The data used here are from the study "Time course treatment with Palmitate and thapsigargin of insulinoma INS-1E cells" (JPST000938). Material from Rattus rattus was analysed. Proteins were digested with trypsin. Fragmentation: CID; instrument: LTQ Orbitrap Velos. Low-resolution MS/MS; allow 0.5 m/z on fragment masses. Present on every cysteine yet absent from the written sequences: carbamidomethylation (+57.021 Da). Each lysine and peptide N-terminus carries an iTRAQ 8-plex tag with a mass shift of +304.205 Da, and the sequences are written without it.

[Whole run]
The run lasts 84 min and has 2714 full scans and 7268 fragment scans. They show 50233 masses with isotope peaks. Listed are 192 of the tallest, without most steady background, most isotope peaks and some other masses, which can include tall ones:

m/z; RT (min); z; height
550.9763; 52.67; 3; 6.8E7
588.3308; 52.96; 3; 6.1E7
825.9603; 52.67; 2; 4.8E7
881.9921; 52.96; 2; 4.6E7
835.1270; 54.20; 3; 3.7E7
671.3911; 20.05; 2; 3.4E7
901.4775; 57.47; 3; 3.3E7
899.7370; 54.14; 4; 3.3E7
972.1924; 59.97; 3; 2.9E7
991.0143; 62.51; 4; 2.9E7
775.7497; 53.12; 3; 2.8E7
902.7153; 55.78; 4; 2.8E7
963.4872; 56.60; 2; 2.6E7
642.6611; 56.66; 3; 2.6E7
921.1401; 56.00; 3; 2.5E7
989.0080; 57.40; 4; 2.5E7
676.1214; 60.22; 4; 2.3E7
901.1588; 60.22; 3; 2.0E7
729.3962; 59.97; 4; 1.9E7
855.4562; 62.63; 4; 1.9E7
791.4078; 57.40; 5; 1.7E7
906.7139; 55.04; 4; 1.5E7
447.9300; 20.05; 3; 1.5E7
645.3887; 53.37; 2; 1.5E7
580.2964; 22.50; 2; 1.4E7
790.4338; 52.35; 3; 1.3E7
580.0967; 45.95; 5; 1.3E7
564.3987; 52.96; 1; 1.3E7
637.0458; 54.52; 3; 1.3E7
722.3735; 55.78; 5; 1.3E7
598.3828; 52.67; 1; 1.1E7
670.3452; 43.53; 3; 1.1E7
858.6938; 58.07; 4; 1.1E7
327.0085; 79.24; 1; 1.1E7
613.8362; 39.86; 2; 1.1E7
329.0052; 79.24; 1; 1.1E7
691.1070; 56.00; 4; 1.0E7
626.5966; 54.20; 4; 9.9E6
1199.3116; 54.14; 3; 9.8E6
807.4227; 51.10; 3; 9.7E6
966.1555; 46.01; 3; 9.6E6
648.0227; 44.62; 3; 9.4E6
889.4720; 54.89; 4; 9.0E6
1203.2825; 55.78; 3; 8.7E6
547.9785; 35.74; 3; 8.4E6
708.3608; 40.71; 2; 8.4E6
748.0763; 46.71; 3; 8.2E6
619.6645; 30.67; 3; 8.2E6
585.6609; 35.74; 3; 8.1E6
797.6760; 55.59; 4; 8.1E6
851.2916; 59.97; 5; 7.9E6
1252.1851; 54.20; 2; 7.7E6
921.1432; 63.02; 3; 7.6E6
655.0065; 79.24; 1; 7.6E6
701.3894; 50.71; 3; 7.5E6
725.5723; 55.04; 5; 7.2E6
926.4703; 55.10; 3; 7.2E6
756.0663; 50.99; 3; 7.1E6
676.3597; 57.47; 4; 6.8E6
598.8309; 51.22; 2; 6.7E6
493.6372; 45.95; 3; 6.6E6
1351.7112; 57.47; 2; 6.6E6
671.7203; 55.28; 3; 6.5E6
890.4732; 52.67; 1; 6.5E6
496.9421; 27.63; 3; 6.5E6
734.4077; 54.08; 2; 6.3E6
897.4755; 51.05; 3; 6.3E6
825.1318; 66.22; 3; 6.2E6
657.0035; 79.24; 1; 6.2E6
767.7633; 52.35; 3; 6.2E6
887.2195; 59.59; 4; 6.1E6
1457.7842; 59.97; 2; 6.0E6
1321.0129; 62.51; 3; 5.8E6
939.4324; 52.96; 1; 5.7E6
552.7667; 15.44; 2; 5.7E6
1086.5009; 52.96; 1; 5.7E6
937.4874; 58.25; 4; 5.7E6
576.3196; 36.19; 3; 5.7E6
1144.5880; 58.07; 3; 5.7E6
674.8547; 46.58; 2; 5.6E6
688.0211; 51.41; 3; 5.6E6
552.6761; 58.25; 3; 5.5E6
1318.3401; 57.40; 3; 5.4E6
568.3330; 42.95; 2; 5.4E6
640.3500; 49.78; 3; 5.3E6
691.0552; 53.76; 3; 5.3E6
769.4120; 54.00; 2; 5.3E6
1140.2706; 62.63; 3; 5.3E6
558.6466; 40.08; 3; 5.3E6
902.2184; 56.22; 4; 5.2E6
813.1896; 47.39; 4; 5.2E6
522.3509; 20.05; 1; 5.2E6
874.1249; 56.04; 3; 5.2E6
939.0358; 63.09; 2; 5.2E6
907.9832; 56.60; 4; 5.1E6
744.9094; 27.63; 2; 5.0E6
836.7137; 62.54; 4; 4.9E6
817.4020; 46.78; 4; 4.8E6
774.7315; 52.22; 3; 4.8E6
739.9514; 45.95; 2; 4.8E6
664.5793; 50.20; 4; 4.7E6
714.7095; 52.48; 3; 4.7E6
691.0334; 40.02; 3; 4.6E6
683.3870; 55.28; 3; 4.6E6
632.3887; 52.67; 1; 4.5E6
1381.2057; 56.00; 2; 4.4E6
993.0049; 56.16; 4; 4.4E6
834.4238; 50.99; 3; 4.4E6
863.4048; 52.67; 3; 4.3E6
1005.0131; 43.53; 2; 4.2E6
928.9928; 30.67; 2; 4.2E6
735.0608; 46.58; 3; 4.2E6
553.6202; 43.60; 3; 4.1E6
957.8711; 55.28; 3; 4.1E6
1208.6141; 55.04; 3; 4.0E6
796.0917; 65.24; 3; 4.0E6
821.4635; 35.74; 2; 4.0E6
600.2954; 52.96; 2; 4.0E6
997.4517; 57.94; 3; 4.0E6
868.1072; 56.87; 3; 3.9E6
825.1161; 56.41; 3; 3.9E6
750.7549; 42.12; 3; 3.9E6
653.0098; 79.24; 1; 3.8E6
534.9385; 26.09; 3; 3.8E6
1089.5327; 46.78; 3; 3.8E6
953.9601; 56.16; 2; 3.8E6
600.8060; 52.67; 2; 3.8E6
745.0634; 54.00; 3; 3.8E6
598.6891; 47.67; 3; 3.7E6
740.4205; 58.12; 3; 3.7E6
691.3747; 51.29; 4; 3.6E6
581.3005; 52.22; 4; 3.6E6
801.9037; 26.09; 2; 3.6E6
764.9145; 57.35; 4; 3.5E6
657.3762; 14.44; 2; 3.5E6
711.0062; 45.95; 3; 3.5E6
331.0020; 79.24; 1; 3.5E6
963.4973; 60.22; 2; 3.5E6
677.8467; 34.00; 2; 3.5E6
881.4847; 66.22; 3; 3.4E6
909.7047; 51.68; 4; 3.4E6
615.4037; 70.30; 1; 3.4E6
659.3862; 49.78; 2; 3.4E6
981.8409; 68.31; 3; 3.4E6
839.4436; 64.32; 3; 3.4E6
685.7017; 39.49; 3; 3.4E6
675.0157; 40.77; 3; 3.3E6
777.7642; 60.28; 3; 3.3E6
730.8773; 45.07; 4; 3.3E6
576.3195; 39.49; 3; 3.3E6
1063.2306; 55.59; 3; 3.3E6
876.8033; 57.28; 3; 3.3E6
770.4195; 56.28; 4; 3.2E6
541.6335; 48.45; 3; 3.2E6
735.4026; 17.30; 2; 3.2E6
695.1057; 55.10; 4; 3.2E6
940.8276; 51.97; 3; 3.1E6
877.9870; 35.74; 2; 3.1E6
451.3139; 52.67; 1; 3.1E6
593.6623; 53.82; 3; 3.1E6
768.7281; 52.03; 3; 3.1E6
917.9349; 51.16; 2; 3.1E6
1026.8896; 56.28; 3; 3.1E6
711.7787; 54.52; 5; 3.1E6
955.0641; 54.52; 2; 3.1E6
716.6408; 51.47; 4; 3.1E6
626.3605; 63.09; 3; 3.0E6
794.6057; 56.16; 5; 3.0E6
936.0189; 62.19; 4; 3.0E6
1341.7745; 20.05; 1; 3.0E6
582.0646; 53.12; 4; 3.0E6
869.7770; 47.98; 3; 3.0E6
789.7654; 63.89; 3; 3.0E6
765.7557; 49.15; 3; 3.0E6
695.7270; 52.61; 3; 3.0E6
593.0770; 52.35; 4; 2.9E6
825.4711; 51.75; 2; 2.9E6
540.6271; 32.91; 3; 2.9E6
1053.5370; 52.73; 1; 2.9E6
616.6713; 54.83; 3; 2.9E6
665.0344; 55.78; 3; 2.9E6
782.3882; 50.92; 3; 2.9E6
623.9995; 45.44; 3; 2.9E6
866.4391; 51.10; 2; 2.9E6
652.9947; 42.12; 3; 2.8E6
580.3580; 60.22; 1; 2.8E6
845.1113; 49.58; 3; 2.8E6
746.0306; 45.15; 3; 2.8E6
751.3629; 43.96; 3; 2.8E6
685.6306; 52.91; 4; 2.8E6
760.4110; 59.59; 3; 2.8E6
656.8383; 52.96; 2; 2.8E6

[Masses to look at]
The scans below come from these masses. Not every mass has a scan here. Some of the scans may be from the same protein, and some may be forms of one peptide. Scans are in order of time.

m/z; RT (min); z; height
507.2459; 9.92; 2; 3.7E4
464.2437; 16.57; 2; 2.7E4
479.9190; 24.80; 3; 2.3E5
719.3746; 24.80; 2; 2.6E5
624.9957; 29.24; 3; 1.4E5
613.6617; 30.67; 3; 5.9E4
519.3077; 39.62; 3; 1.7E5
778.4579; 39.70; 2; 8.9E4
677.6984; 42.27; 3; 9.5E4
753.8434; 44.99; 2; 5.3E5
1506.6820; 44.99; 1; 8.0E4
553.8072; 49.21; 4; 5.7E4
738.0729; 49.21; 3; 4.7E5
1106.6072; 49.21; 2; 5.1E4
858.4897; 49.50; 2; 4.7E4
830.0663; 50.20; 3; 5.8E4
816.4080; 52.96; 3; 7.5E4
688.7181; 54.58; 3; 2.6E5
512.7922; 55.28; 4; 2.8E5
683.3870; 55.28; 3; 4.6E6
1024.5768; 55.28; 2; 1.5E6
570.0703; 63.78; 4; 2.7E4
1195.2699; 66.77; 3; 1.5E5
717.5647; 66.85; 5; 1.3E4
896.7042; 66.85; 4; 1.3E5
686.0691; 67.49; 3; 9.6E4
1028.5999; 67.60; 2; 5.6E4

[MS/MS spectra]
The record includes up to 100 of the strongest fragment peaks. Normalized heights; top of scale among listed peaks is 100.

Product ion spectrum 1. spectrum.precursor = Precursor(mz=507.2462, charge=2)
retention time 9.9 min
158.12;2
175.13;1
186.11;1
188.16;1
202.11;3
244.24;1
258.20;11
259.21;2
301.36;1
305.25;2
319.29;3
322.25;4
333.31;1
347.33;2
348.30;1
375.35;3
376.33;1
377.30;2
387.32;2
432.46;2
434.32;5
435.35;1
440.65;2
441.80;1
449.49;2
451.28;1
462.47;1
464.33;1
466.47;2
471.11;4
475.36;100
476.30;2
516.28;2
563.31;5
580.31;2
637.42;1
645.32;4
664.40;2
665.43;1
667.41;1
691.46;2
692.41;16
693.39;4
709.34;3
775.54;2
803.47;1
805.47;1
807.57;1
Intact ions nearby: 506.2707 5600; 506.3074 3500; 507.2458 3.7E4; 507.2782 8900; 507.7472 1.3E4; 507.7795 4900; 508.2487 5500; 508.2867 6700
Peptide call: not identified

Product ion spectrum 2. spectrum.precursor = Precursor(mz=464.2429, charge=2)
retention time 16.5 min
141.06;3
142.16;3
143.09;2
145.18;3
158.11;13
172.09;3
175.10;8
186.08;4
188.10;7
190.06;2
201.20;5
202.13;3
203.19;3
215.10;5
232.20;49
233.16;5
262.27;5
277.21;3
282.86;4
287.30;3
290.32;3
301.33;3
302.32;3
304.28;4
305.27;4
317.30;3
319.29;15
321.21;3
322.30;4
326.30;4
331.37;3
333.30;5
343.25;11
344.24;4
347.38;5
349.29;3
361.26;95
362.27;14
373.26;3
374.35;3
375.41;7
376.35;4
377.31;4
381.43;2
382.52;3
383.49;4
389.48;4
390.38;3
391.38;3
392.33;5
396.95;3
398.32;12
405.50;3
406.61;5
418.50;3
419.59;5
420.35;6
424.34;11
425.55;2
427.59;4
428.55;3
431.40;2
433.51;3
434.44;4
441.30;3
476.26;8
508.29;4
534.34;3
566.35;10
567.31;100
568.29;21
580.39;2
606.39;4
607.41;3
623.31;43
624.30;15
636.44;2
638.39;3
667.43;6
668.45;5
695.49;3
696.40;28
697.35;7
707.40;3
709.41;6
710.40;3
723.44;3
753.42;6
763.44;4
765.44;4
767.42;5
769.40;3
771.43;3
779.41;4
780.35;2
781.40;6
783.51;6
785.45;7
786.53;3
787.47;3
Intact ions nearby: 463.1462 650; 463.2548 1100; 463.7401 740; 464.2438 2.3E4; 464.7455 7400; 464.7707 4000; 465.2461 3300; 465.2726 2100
Peptide call: unidentified

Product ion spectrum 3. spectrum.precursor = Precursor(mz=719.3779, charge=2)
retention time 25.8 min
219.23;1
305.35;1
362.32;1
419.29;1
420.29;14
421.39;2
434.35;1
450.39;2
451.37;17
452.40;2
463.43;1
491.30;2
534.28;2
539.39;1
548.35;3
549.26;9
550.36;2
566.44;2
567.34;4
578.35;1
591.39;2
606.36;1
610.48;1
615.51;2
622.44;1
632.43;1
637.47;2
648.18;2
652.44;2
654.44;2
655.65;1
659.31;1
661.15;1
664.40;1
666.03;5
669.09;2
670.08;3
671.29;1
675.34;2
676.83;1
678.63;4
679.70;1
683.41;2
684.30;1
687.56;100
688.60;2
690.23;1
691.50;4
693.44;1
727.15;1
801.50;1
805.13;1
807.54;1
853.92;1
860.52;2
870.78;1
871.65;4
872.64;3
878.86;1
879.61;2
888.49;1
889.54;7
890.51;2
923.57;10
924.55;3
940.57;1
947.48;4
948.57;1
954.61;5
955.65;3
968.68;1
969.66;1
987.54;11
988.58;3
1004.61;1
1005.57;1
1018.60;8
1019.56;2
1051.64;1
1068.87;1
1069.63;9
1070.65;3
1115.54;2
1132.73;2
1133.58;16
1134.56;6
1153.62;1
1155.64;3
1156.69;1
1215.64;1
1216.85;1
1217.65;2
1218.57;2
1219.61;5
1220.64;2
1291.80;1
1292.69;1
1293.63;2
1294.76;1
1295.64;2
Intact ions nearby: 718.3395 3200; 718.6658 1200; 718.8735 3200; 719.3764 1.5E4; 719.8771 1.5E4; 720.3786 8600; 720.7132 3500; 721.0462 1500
Peptide call: DFSM[Oxidation]ADK, probability 0.99
Source protein: Coatomer subunit beta' (Copb2, O35142, Rattus norvegicus)
Explained peaks:
420.29  b1
421.39  b1 M+1
451.37  y1
452.40  y1 M+1
548.35  y2-H2O
549.26  b2-H2O or y2-NH3
567.34  b2
637.47  y3
654.44  b3
871.65  y5
872.64  y5 M+1
987.54  b6
988.58  b6 M+1
1018.60  y6
1019.56  y6 M+1

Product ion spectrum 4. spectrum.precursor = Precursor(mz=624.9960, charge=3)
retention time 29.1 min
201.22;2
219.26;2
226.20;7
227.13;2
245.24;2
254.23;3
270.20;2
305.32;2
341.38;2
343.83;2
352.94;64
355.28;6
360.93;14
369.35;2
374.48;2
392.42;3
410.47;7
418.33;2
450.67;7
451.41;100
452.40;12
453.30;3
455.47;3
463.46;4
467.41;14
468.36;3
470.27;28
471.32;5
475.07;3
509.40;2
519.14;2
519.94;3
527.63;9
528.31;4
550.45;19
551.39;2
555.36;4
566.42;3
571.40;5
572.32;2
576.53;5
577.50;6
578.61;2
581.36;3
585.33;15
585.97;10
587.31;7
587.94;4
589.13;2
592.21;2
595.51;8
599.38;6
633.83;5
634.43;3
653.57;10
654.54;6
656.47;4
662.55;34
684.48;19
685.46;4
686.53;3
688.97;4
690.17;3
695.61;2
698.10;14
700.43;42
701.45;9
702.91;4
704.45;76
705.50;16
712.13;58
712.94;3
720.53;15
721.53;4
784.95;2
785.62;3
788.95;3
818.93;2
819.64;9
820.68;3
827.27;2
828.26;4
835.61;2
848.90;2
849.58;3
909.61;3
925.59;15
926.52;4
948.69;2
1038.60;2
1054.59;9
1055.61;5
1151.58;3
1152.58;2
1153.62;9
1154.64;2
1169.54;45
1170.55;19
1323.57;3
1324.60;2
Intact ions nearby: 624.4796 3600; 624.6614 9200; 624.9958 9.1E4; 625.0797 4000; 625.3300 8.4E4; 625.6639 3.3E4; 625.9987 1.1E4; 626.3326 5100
Peptide call: SYEP[Oxidation]QEDPGVK, probability 0.60 / none of these, probability 0.40
Source protein: Transaldolase (Taldo1, Q9EQS0, Rattus norvegicus), if the peptide is right
Explained peaks:
226.20  y1²⁺
352.94  y4²⁺
392.42  b1
410.47  y5²⁺
451.41  y1
452.40  y1 M+1
463.46  b5²⁺
550.45  y2
551.39  y2 M+1
555.36  b2
585.33  b7²⁺
595.51  y8²⁺
633.83  b8²⁺
653.57  b9-H2O²⁺
656.47  a3
662.55  b9²⁺
684.48  b3
685.46  b3 M+1
704.45  y4
705.50  y4 M+1
712.13  b10²⁺
819.64  y5
820.68  y5 M+1
925.59  b5
926.52  b5 M+1
948.69  y6
1054.59  b6
1055.61  b6 M+1
1151.58  b7-H2O
1169.54  b7
1170.55  b7 M+1

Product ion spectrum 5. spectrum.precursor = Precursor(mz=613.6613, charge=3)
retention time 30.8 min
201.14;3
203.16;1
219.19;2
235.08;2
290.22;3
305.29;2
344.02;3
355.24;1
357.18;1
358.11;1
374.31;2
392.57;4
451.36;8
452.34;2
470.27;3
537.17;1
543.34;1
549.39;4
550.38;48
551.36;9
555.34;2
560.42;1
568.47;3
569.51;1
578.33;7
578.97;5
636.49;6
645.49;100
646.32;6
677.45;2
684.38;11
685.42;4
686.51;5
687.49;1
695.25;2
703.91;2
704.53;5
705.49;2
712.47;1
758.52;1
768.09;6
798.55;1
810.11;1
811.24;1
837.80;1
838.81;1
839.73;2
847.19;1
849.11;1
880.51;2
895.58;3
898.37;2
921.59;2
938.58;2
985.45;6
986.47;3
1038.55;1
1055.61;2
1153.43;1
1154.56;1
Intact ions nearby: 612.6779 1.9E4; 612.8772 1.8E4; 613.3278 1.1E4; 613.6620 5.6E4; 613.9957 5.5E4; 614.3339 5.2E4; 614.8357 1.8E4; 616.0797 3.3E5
Peptide call: SYEPQED[Dehydrated]PGVK, probability 0.80 / SYEPQE[Dehydrated]DPGVK, probability 0.05 / none of these, probability 0.15
Localization is not certain.
Source protein: Transaldolase (Taldo1, Q9EQS0, Rattus norvegicus)
Explained peaks (first sequence):
451.36  y1
452.34  y1 M+1
550.38  y2
551.36  y2 M+1
568.47  b7²⁺
578.33  y8²⁺
636.49  b9-H2O²⁺
645.49  b9²⁺
684.38  b3
685.42  b3 M+1
704.53  y4
705.49  y4 M+1
1038.55  b6

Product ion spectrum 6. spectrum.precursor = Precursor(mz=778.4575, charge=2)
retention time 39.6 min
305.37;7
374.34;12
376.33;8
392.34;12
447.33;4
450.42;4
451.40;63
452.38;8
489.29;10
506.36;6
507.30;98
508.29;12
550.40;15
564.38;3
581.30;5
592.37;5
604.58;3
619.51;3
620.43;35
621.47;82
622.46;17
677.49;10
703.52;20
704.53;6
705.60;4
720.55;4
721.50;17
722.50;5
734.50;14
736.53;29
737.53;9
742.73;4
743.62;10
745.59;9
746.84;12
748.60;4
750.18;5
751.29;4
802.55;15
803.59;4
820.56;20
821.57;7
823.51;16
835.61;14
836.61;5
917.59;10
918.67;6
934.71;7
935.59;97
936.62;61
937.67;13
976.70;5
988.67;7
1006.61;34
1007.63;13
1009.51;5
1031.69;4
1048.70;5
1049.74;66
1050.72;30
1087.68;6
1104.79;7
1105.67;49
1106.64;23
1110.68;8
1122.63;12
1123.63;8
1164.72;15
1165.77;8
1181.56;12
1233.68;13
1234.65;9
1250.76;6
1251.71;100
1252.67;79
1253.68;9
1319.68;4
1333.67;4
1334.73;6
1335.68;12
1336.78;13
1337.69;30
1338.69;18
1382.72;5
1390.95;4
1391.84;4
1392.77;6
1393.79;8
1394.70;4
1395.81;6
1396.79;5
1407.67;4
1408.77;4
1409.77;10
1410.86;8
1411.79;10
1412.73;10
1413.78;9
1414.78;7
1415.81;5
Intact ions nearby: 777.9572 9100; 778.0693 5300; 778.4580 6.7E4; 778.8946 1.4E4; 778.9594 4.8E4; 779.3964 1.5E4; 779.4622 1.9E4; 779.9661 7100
Peptide call: SDLTVDAVK, probability 0.99
Source protein: Ribosomal RNA processing 12 (Rrp12, M0R3M8, Rattus norvegicus)
Explained peaks:
392.34  b1
451.40  y1
452.38  y1 M+1
489.29  b2-H2O
507.30  b2
508.29  b2 M+1
550.40  y2
592.37  a3
620.43  b3
621.47  y3
622.46  y3 M+1
703.52  b4-H2O
704.53  b4-H2O M+1
721.50  b4
722.50  b4 M+1
736.53  y4
737.53  y4 M+1
802.55  b5-H2O
803.59  b5-H2O M+1
820.56  b5
821.57  b5 M+1
835.61  y5
836.61  y5 M+1
917.59  b6-H2O
935.59  b6
936.62  y6
937.67  y6 M+1
988.67  b7-H2O
1006.61  b7
1007.63  b7 M+1
1031.69  y7-H2O
1049.74  y7
1050.72  y7 M+1
1087.68  b8-H2O
1105.67  b8
1106.64  b8 M+1
1164.72  y8
1165.77  y8 M+1

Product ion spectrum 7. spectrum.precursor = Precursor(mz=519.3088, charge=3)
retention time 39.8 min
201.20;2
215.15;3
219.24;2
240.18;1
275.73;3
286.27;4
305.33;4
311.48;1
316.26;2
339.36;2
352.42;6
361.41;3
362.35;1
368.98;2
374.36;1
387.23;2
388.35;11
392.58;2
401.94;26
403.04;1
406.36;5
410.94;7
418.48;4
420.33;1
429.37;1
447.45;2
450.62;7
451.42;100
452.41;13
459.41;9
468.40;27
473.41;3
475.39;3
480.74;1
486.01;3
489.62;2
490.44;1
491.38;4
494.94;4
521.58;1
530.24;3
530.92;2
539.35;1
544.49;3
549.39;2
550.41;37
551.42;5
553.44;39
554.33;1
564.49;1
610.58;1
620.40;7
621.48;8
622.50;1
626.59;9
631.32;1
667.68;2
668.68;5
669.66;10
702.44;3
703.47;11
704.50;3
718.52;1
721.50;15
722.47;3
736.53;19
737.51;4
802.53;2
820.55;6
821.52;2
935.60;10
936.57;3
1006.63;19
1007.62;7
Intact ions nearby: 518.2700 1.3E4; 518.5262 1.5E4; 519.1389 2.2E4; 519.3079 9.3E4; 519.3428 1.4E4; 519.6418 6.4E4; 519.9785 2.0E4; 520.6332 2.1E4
Same neutral mass as scan 6, in a different charge state and at about the same time. Shared peaks include scan 6's b4, b5, b6, b7, y1, y2, y3 and y4.
Peptide call: SDLTVDAVK, probability 0.99
Source protein: Ribosomal RNA processing 12 (Rrp12, M0R3M8, Rattus norvegicus)
Explained peaks:
275.73  y2²⁺
352.42  b4-H2O²⁺
361.41  b4²⁺
368.98  y4²⁺
401.94  b5-H2O²⁺
410.94  b5²⁺
418.48  y5²⁺
451.42  y1
452.41  y1 M+1
459.41  b6-H2O²⁺
468.40  b6²⁺
494.94  b7-H2O²⁺
544.49  b8-H2O²⁺
550.41  y2
551.42  y2 M+1
553.44  b8²⁺
620.40  b3
621.48  y3
622.50  y3 M+1
703.47  b4-H2O
704.50  b4-H2O M+1
721.50  b4
722.47  b4 M+1
736.53  y4
737.51  y4 M+1
820.55  b5
821.52  b5 M+1
935.60  b6
1006.63  b7
1007.62  b7 M+1

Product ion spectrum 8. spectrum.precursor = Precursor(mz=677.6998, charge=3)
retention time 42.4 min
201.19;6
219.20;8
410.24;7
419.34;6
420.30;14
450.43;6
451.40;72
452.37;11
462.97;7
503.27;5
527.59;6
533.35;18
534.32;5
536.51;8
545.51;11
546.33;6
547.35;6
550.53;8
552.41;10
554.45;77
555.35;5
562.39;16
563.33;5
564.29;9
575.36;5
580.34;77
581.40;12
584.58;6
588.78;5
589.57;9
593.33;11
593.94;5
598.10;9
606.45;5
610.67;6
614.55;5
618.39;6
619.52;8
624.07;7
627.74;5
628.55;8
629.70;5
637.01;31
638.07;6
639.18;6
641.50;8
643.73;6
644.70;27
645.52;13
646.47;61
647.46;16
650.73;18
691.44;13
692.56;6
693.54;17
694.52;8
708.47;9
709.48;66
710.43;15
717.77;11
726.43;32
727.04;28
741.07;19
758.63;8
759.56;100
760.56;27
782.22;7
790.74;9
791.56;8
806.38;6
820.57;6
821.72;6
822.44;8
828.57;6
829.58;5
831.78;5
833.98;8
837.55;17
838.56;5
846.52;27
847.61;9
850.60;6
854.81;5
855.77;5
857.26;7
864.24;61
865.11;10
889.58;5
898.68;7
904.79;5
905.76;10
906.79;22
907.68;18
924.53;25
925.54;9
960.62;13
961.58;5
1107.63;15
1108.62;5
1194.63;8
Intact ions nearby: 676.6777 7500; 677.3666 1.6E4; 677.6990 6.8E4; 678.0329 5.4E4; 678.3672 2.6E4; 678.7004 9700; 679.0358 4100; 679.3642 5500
Peptide call: DLLLSNM[Oxidation]SQEEK, probability 0.99
Source protein: DNA-dependent protein kinase catalytic subunit (Prkdc, D3ZTN0, Rattus norvegicus)
Explained peaks:
420.30  b1
451.40  y1
452.37  y1 M+1
533.35  b2
534.32  b2 M+1
536.51  y6²⁺
545.51  b7-H2O²⁺
554.45  b7²⁺
562.39  y2-H2O
563.33  y2-H2O M+1
580.34  y2
581.40  y2 M+1
593.33  y7²⁺
598.10  b8²⁺
618.39  a3
637.01  y8²⁺
646.47  b3
647.46  b3 M+1
691.44  y3-H2O
692.56  y3-H2O M+1
693.54  y9²⁺
709.48  y3
710.43  y3 M+1
726.43  b10²⁺
741.07  y10-H2O²⁺
759.56  b4
760.56  b4 M+1
806.38  y11²⁺
828.57  b5-H2O
837.55  y4
838.56  y4 M+1
846.52  b5
847.61  b5 M+1
924.53  y5
925.54  y5 M+1
960.62  b6
961.58  b6 M+1
1107.63  b7
1108.62  b7 M+1
1194.63  b8

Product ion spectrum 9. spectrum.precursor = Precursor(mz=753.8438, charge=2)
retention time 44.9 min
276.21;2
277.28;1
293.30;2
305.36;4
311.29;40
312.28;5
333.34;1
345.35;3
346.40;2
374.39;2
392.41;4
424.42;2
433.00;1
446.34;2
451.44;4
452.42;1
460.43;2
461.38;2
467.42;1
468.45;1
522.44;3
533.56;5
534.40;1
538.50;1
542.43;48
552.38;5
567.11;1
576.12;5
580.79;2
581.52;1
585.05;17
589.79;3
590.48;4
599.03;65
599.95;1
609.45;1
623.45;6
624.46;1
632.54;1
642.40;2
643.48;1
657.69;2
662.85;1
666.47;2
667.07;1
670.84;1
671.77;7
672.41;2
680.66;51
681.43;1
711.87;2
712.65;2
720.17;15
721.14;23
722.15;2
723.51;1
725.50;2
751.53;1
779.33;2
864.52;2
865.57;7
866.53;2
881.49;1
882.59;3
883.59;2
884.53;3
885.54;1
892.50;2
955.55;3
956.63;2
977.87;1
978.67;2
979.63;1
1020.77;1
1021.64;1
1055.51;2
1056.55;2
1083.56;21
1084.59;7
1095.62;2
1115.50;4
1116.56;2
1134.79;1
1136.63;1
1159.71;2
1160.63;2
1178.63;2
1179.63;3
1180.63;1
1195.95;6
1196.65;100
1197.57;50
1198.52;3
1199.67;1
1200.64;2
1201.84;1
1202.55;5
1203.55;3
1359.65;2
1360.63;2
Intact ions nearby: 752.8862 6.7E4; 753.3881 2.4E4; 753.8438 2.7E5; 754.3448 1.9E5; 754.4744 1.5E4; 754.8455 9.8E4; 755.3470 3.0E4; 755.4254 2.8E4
Peptide call: SCAQNW[Dioxidation]IYE, probability 0.90
Source protein: Nucleoside diphosphate kinase A (Nme1, Q05982, Rattus norvegicus)
Explained peaks:
311.29  y2
392.41  b1
424.42  y3
552.38  b2
623.45  b3
865.57  b5
884.53  y6
885.54  y6 M+1
955.55  y7
956.63  y7 M+1
1083.56  b6
1084.59  b6 M+1
1115.50  y8
1116.56  y8 M+1
1178.63  b7-H2O
1179.63  b7-NH3
1180.63  b7-NH3 M+1
1196.65  b7
1197.57  b7 M+1

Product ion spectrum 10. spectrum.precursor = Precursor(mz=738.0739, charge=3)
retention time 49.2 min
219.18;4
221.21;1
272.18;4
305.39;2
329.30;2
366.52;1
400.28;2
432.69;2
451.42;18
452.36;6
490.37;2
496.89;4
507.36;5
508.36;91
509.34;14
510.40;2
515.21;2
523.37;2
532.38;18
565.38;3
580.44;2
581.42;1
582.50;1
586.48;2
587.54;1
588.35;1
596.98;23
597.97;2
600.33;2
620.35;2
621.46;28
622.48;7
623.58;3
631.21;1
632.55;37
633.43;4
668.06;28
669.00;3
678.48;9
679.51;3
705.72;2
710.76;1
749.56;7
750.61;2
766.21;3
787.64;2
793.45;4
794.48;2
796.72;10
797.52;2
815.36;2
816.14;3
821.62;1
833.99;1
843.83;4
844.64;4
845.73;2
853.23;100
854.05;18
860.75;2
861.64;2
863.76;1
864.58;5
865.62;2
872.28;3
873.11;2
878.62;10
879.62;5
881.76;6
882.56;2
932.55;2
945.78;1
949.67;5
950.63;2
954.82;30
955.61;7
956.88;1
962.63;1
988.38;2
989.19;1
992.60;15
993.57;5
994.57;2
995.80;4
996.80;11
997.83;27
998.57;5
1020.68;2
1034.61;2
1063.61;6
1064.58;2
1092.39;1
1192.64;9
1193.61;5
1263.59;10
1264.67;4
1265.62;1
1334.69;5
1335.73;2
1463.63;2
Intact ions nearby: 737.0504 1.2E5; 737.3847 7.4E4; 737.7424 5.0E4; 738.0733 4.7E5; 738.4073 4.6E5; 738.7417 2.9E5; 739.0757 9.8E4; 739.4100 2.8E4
Peptide call: M[Oxidation]LIDAQAEAAEQLGK, probability 0.99
Source protein: Rap1 GTPase-GDP dissociation stimulator 1 (Rap1gds1, A0A0G2K1D2, Rattus norvegicus)
Explained peaks:
451.42  y1
508.36  y2
509.34  y2 M+1
523.37  b7-H2O²⁺
532.38  b7²⁺
565.38  b2
596.98  b8²⁺
621.46  y3
622.48  y3 M+1
632.55  b9²⁺
668.06  b10²⁺
678.48  b3
679.51  b3 M+1
749.56  y4
750.61  y4 M+1
793.45  b4
794.48  b4 M+1
796.72  b12²⁺
853.23  b13²⁺
864.58  b5
865.62  b5 M+1
878.62  y5
879.62  y5 M+1
949.67  y6
950.63  y6 M+1
992.60  b6
993.57  b6 M+1
1020.68  y7
1063.61  b7
1064.58  b7 M+1
1192.64  b8
1193.61  b8 M+1
1263.59  b9
1264.67  b9 M+1
1334.69  b10
1335.73  b10 M+1

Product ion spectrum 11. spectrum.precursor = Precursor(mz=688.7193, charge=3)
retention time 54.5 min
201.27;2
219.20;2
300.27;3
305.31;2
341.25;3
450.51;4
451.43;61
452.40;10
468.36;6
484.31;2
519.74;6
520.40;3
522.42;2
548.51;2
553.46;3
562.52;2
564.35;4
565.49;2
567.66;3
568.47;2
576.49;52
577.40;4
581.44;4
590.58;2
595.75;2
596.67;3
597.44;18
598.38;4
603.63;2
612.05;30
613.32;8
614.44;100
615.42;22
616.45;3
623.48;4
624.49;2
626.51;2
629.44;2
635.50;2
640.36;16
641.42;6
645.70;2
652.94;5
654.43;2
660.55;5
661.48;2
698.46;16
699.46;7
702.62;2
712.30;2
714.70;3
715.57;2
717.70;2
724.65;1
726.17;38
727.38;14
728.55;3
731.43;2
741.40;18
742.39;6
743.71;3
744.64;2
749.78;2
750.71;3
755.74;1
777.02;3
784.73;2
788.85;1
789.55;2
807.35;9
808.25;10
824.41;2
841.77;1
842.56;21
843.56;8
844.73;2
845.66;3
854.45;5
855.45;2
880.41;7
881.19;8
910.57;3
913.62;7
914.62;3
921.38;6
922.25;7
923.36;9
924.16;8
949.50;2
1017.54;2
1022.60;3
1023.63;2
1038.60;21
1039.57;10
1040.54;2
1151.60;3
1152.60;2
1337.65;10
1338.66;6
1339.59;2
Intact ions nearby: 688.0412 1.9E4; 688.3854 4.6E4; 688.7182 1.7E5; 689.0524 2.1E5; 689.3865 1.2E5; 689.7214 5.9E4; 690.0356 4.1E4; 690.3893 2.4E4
Peptide call: YITP[Oxidation]DQLADLYK, probability 0.55 / none of these, probability 0.45
Source protein: Alpha-enolase (Eno1, P04764, Rattus norvegicus), if the peptide is right
Explained peaks:
451.43  y1
452.40  y1 M+1
468.36  b1
553.46  a2
576.49  b7²⁺
581.44  b2
597.44  y2-NH3
598.38  y2-NH3 M+1
612.05  b8²⁺
614.44  y2
615.42  y2 M+1
726.17  b10²⁺
807.35  b11²⁺
842.56  y4
843.56  y4 M+1
910.57  b5
913.62  y5
914.62  y5 M+1
1038.60  b6
1039.57  b6 M+1
1151.60  b7
1152.60  b7 M+1
1337.65  b9
1338.66  b9 M+1

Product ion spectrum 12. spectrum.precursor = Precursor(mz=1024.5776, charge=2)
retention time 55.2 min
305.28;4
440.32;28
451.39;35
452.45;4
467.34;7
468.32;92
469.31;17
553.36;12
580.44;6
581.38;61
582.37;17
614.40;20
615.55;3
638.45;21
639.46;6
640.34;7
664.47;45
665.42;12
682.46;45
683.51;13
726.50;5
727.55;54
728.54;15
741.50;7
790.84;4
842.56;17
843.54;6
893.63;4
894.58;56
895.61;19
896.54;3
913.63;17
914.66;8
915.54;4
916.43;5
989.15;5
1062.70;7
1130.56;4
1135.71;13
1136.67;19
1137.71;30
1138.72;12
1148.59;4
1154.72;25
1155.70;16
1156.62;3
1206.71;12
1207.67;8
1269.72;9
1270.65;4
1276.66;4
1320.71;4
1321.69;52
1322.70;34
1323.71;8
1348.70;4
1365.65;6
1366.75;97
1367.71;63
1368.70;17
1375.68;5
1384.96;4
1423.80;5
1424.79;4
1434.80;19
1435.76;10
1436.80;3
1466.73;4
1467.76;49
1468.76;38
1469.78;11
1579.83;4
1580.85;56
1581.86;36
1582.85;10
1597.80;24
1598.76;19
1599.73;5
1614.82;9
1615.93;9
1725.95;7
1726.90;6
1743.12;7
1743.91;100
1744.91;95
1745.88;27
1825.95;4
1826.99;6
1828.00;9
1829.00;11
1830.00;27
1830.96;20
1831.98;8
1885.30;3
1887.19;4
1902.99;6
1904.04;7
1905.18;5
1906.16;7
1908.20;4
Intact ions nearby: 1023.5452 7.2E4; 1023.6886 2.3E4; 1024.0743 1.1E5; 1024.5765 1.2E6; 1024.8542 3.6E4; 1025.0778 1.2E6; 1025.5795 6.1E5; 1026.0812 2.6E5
Peptide call: YITPDQLADLYK, probability 0.99
Source protein: Alpha-enolase (Eno1, P04764, Rattus norvegicus)
Explained peaks:
440.32  a1
451.39  y1
452.45  y1 M+1
468.32  b1
469.31  b1 M+1
553.36  a2
581.38  b2
582.37  b2 M+1
614.40  y2
615.55  y2 M+1
664.47  b3-H2O
665.42  b3-H2O M+1
682.46  b3
683.51  b3 M+1
727.55  y3
728.54  y3 M+1
842.56  y4
843.54  y4 M+1
894.58  b5
895.61  b5 M+1
913.63  y5
914.66  y5 M+1
1135.71  b7
1136.67  y7-H2O
1137.71  y7-NH3
1138.72  y7-NH3 M+1
1154.72  y7
1155.70  y7 M+1
1206.71  b8
1207.67  b8 M+1
1269.72  y8
1270.65  y8 M+1
1321.69  b9
1322.70  b9 M+1
1348.70  y9-H2O
1366.75  y9
1367.71  y9 M+1
1434.80  b10
1435.76  b10 M+1
1467.76  y10
1468.76  y10 M+1
1579.83  b11-H2O
1580.85  y11
1581.86  y11 M+1
1597.80  b11
1598.76  b11 M+1

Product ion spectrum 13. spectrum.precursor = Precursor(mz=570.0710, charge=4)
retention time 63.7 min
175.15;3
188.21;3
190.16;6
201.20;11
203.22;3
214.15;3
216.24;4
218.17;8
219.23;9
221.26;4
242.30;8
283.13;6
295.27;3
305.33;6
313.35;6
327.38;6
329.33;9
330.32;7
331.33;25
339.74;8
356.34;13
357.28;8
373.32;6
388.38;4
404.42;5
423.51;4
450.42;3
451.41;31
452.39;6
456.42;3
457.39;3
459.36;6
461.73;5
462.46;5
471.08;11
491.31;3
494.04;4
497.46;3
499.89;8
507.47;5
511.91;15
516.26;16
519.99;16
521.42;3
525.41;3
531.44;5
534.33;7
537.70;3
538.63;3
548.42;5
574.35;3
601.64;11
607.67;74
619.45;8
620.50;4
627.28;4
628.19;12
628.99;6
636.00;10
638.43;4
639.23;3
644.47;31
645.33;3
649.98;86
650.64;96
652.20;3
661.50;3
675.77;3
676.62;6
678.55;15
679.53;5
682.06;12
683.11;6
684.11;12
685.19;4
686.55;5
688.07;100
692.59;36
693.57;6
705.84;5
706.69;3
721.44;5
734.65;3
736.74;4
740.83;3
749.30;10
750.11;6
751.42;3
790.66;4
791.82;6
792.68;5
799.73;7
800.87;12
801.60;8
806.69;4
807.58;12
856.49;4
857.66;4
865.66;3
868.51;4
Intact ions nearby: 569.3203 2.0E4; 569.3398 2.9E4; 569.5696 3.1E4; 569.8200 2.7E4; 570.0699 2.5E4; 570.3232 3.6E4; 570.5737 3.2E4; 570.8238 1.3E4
Peptide call: RSESFRFQQENLK, probability 0.40 / none of these, probability 0.60
Source protein: Phosphoinositide-3-kinase adaptor protein 1 (Pik3ap1, F1M784, Rattus norvegicus), if the peptide is right
Explained peaks:
451.41  y1
452.39  y1 M+1
548.42  b2
607.67  b7²⁺
678.55  y3
679.53  y3 M+1
684.11  y8²⁺
800.87  b10²⁺ or y10²⁺
807.58  y4

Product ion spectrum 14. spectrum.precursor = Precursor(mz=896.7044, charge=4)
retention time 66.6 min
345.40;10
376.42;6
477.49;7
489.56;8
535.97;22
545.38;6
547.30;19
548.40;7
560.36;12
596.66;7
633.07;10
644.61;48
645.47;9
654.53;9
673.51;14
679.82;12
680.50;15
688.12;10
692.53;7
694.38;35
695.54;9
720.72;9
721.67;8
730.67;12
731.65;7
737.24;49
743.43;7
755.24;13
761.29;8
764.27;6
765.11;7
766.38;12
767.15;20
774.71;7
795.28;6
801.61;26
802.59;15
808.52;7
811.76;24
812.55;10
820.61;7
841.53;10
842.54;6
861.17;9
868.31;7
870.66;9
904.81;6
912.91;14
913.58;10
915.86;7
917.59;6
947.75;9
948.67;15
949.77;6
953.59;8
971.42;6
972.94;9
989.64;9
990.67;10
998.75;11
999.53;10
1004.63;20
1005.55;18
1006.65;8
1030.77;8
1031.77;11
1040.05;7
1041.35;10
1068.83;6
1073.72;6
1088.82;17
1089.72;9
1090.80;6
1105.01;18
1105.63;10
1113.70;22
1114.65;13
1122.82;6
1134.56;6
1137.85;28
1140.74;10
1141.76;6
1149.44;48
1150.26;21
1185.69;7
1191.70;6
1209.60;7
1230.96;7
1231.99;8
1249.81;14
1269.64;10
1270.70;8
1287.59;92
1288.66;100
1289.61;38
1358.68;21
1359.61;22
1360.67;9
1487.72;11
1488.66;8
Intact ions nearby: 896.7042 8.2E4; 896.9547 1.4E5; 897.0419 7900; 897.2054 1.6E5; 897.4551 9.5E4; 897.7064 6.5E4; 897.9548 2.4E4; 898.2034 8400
Peptide call: ALALGASTVM[Oxidation]M[Oxidation]GSLLAATTEAPGEYFFSDGIR, probability 0.99
Source protein: Inosine-5'-monophosphate dehydrogenase 2 (Impdh2, E9PU28, Rattus norvegicus)
Explained peaks:
345.40  y3
376.42  b1
489.56  b2
547.30  y5
548.40  y5 M+1
560.36  b3
644.61  y11²⁺
673.51  b4
679.82  y12²⁺
694.38  y6
695.54  y6 M+1
730.67  b5
731.65  b5 M+1
801.61  b6
802.59  b6 M+1
841.53  y7
842.54  y7 M+1
870.66  b7-H2O
912.91  b16²⁺
972.94  y18²⁺
989.64  b8
998.75  b18²⁺
1004.63  y8
1040.05  b19-H2O²⁺
1088.82  b9
1089.72  b9 M+1
1113.70  b20²⁺
1149.44  b21²⁺
1269.64  y11-H2O
1287.59  y11
1358.68  y12
1359.61  y12 M+1
1487.72  y13
1488.66  y13 M+1

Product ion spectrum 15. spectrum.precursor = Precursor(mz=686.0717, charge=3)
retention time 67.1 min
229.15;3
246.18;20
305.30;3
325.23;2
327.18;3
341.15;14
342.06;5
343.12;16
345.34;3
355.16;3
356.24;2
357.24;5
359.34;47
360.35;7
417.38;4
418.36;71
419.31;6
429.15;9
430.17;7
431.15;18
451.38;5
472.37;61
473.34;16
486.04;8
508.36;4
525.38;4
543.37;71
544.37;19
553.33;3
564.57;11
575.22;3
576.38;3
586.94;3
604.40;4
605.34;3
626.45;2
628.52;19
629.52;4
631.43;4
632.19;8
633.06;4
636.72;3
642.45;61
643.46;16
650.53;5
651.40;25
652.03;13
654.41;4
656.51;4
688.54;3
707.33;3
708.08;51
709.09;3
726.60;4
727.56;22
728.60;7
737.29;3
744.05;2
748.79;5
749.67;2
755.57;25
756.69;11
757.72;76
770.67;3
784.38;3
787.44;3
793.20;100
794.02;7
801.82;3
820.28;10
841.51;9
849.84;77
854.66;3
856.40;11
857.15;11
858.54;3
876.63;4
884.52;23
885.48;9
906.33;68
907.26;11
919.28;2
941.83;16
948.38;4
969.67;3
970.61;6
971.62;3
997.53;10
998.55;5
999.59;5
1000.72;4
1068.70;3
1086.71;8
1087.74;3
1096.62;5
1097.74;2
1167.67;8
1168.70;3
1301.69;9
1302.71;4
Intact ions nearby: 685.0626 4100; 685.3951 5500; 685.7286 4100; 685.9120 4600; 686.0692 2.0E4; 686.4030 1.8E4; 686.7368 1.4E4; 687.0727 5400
Peptide call: LPIVNESDELVAIIAR, probability 0.99
Source protein: Inosine-5'-monophosphate dehydrogenase 2 (Impdh2, E9PU28, Rattus norvegicus)
Explained peaks:
229.15  y2-NH3
246.18  y2
359.34  y3
360.35  y3 M+1
418.36  b1
419.31  b1 M+1
472.37  y4
473.34  y4 M+1
525.38  y5-H2O
543.37  y5
544.37  y5 M+1
586.94  b8²⁺
628.52  b3
629.52  b3 M+1
642.45  y6
643.46  y6 M+1
651.40  b9²⁺
708.08  b10²⁺
727.56  b4
728.60  b4 M+1
755.57  y7
756.69  y7 M+1
757.72  b11²⁺
793.20  b12²⁺
820.28  y15²⁺
841.51  b5
849.84  b13²⁺
884.52  y8
885.48  y8 M+1
906.33  b14²⁺
941.83  b15²⁺
970.61  b6
971.62  b6 M+1
999.59  y9
1000.72  y9 M+1
1086.71  y10
1087.74  y10 M+1
1301.69  b9
1302.71  b9 M+1

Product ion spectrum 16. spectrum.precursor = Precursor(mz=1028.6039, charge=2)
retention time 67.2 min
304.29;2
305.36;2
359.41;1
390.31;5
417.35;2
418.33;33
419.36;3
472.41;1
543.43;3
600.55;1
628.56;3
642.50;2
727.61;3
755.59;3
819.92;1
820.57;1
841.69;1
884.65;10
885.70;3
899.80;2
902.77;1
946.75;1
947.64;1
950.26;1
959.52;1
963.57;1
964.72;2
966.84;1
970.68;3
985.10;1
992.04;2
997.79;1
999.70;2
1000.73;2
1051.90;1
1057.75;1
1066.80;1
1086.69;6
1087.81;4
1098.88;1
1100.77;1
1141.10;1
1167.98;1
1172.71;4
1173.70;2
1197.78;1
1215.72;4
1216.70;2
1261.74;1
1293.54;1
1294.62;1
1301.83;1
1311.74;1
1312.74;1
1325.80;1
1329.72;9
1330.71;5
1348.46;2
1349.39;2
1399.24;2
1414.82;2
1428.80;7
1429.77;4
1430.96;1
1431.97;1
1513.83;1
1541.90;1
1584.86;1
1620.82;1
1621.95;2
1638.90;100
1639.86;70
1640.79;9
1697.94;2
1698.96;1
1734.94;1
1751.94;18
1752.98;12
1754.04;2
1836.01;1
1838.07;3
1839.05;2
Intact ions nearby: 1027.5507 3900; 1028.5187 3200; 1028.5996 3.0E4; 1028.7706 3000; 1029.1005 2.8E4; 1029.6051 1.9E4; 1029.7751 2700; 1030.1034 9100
Same neutral mass as scan 15, in a different charge state and at about the same time. The peaks in common include scan 15's b3, b4, b6, y5, y7, y8, y9 and y10.
Peptide call: LPIVNESDELVAIIAR, probability 0.99
Source protein: Inosine-5'-monophosphate dehydrogenase 2 (Impdh2, E9PU28, Rattus norvegicus)
Explained peaks:
390.31  a1
418.33  b1
419.36  b1 M+1
543.43  y5
628.56  b3
727.61  b4
755.59  y7
884.65  y8
885.70  y8 M+1
970.68  b6
999.70  y9
1000.73  y9 M+1
1086.69  y10
1087.81  y10 M+1
1172.71  b8
1173.70  b8 M+1
1215.72  y11
1216.70  y11 M+1
1329.72  y12
1330.71  y12 M+1
1428.80  y13
1429.77  y13 M+1
1621.95  y15-NH3
1638.90  y15
1639.86  y15 M+1
1697.94  b13
1698.96  b13 M+1

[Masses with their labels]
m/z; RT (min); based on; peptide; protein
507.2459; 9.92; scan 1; unknown; -
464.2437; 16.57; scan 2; unknown; -
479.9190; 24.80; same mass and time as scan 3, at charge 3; DFSM[Oxidation]ADK; Copb2
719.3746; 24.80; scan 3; DFSM[Oxidation]ADK; Copb2
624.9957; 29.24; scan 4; SYEP[Oxidation]QEDPGVK (uncertain); Taldo1, if the peptide is right
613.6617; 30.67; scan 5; SYEPQED[Dehydrated]PGVK (site uncertain); Taldo1
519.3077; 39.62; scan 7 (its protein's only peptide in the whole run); SDLTVDAVK; Rrp12 (rests on one peptide)
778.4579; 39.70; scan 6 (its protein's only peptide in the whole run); SDLTVDAVK; Rrp12 (rests on one peptide)
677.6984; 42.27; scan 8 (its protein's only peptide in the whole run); DLLLSNM[Oxidation]SQEEK; Prkdc (rests on one peptide)
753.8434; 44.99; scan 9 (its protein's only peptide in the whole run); SCAQNW[Dioxidation]IYE; Nme1 (rests on one peptide)
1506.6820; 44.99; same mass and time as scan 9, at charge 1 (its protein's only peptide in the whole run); SCAQNW[Dioxidation]IYE; Nme1 (rests on one peptide)
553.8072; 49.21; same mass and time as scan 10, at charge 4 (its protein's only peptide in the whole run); M[Oxidation]LIDAQAEAAEQLGK; Rap1gds1 (rests on one peptide)
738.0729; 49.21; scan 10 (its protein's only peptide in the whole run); M[Oxidation]LIDAQAEAAEQLGK; Rap1gds1 (rests on one peptide)
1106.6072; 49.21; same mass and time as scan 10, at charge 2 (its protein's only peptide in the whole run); M[Oxidation]LIDAQAEAAEQLGK; Rap1gds1 (rests on one peptide)
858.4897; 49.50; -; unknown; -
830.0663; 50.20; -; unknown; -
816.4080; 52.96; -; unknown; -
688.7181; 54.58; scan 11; YITP[Oxidation]DQLADLYK (uncertain); Eno1, if the peptide is right
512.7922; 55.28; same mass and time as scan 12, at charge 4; YITPDQLADLYK; Eno1
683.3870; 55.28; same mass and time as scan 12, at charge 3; YITPDQLADLYK; Eno1
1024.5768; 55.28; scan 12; YITPDQLADLYK; Eno1
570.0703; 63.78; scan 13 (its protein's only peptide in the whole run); RSESFRFQQENLK (only a guess); Pik3ap1, if the peptide is right (rests on one peptide)
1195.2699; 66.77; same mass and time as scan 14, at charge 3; ALALGASTVM[Oxidation]M[Oxidation]GSLLAATTEAPGEYFFSDGIR; Impdh2
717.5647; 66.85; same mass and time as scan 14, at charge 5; ALALGASTVM[Oxidation]M[Oxidation]GSLLAATTEAPGEYFFSDGIR; Impdh2
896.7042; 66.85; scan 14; ALALGASTVM[Oxidation]M[Oxidation]GSLLAATTEAPGEYFFSDGIR; Impdh2
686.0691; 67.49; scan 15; LPIVNESDELVAIIAR; Impdh2
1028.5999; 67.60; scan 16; LPIVNESDELVAIIAR; Impdh2

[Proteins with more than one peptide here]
- Scans 14, 15 and 16: 2 peptides of Inosine-5'-monophosphate dehydrogenase 2 (Impdh2, E9PU28, Rattus norvegicus). These scans cover residues 209-224 and 376-407 of its 514 residues.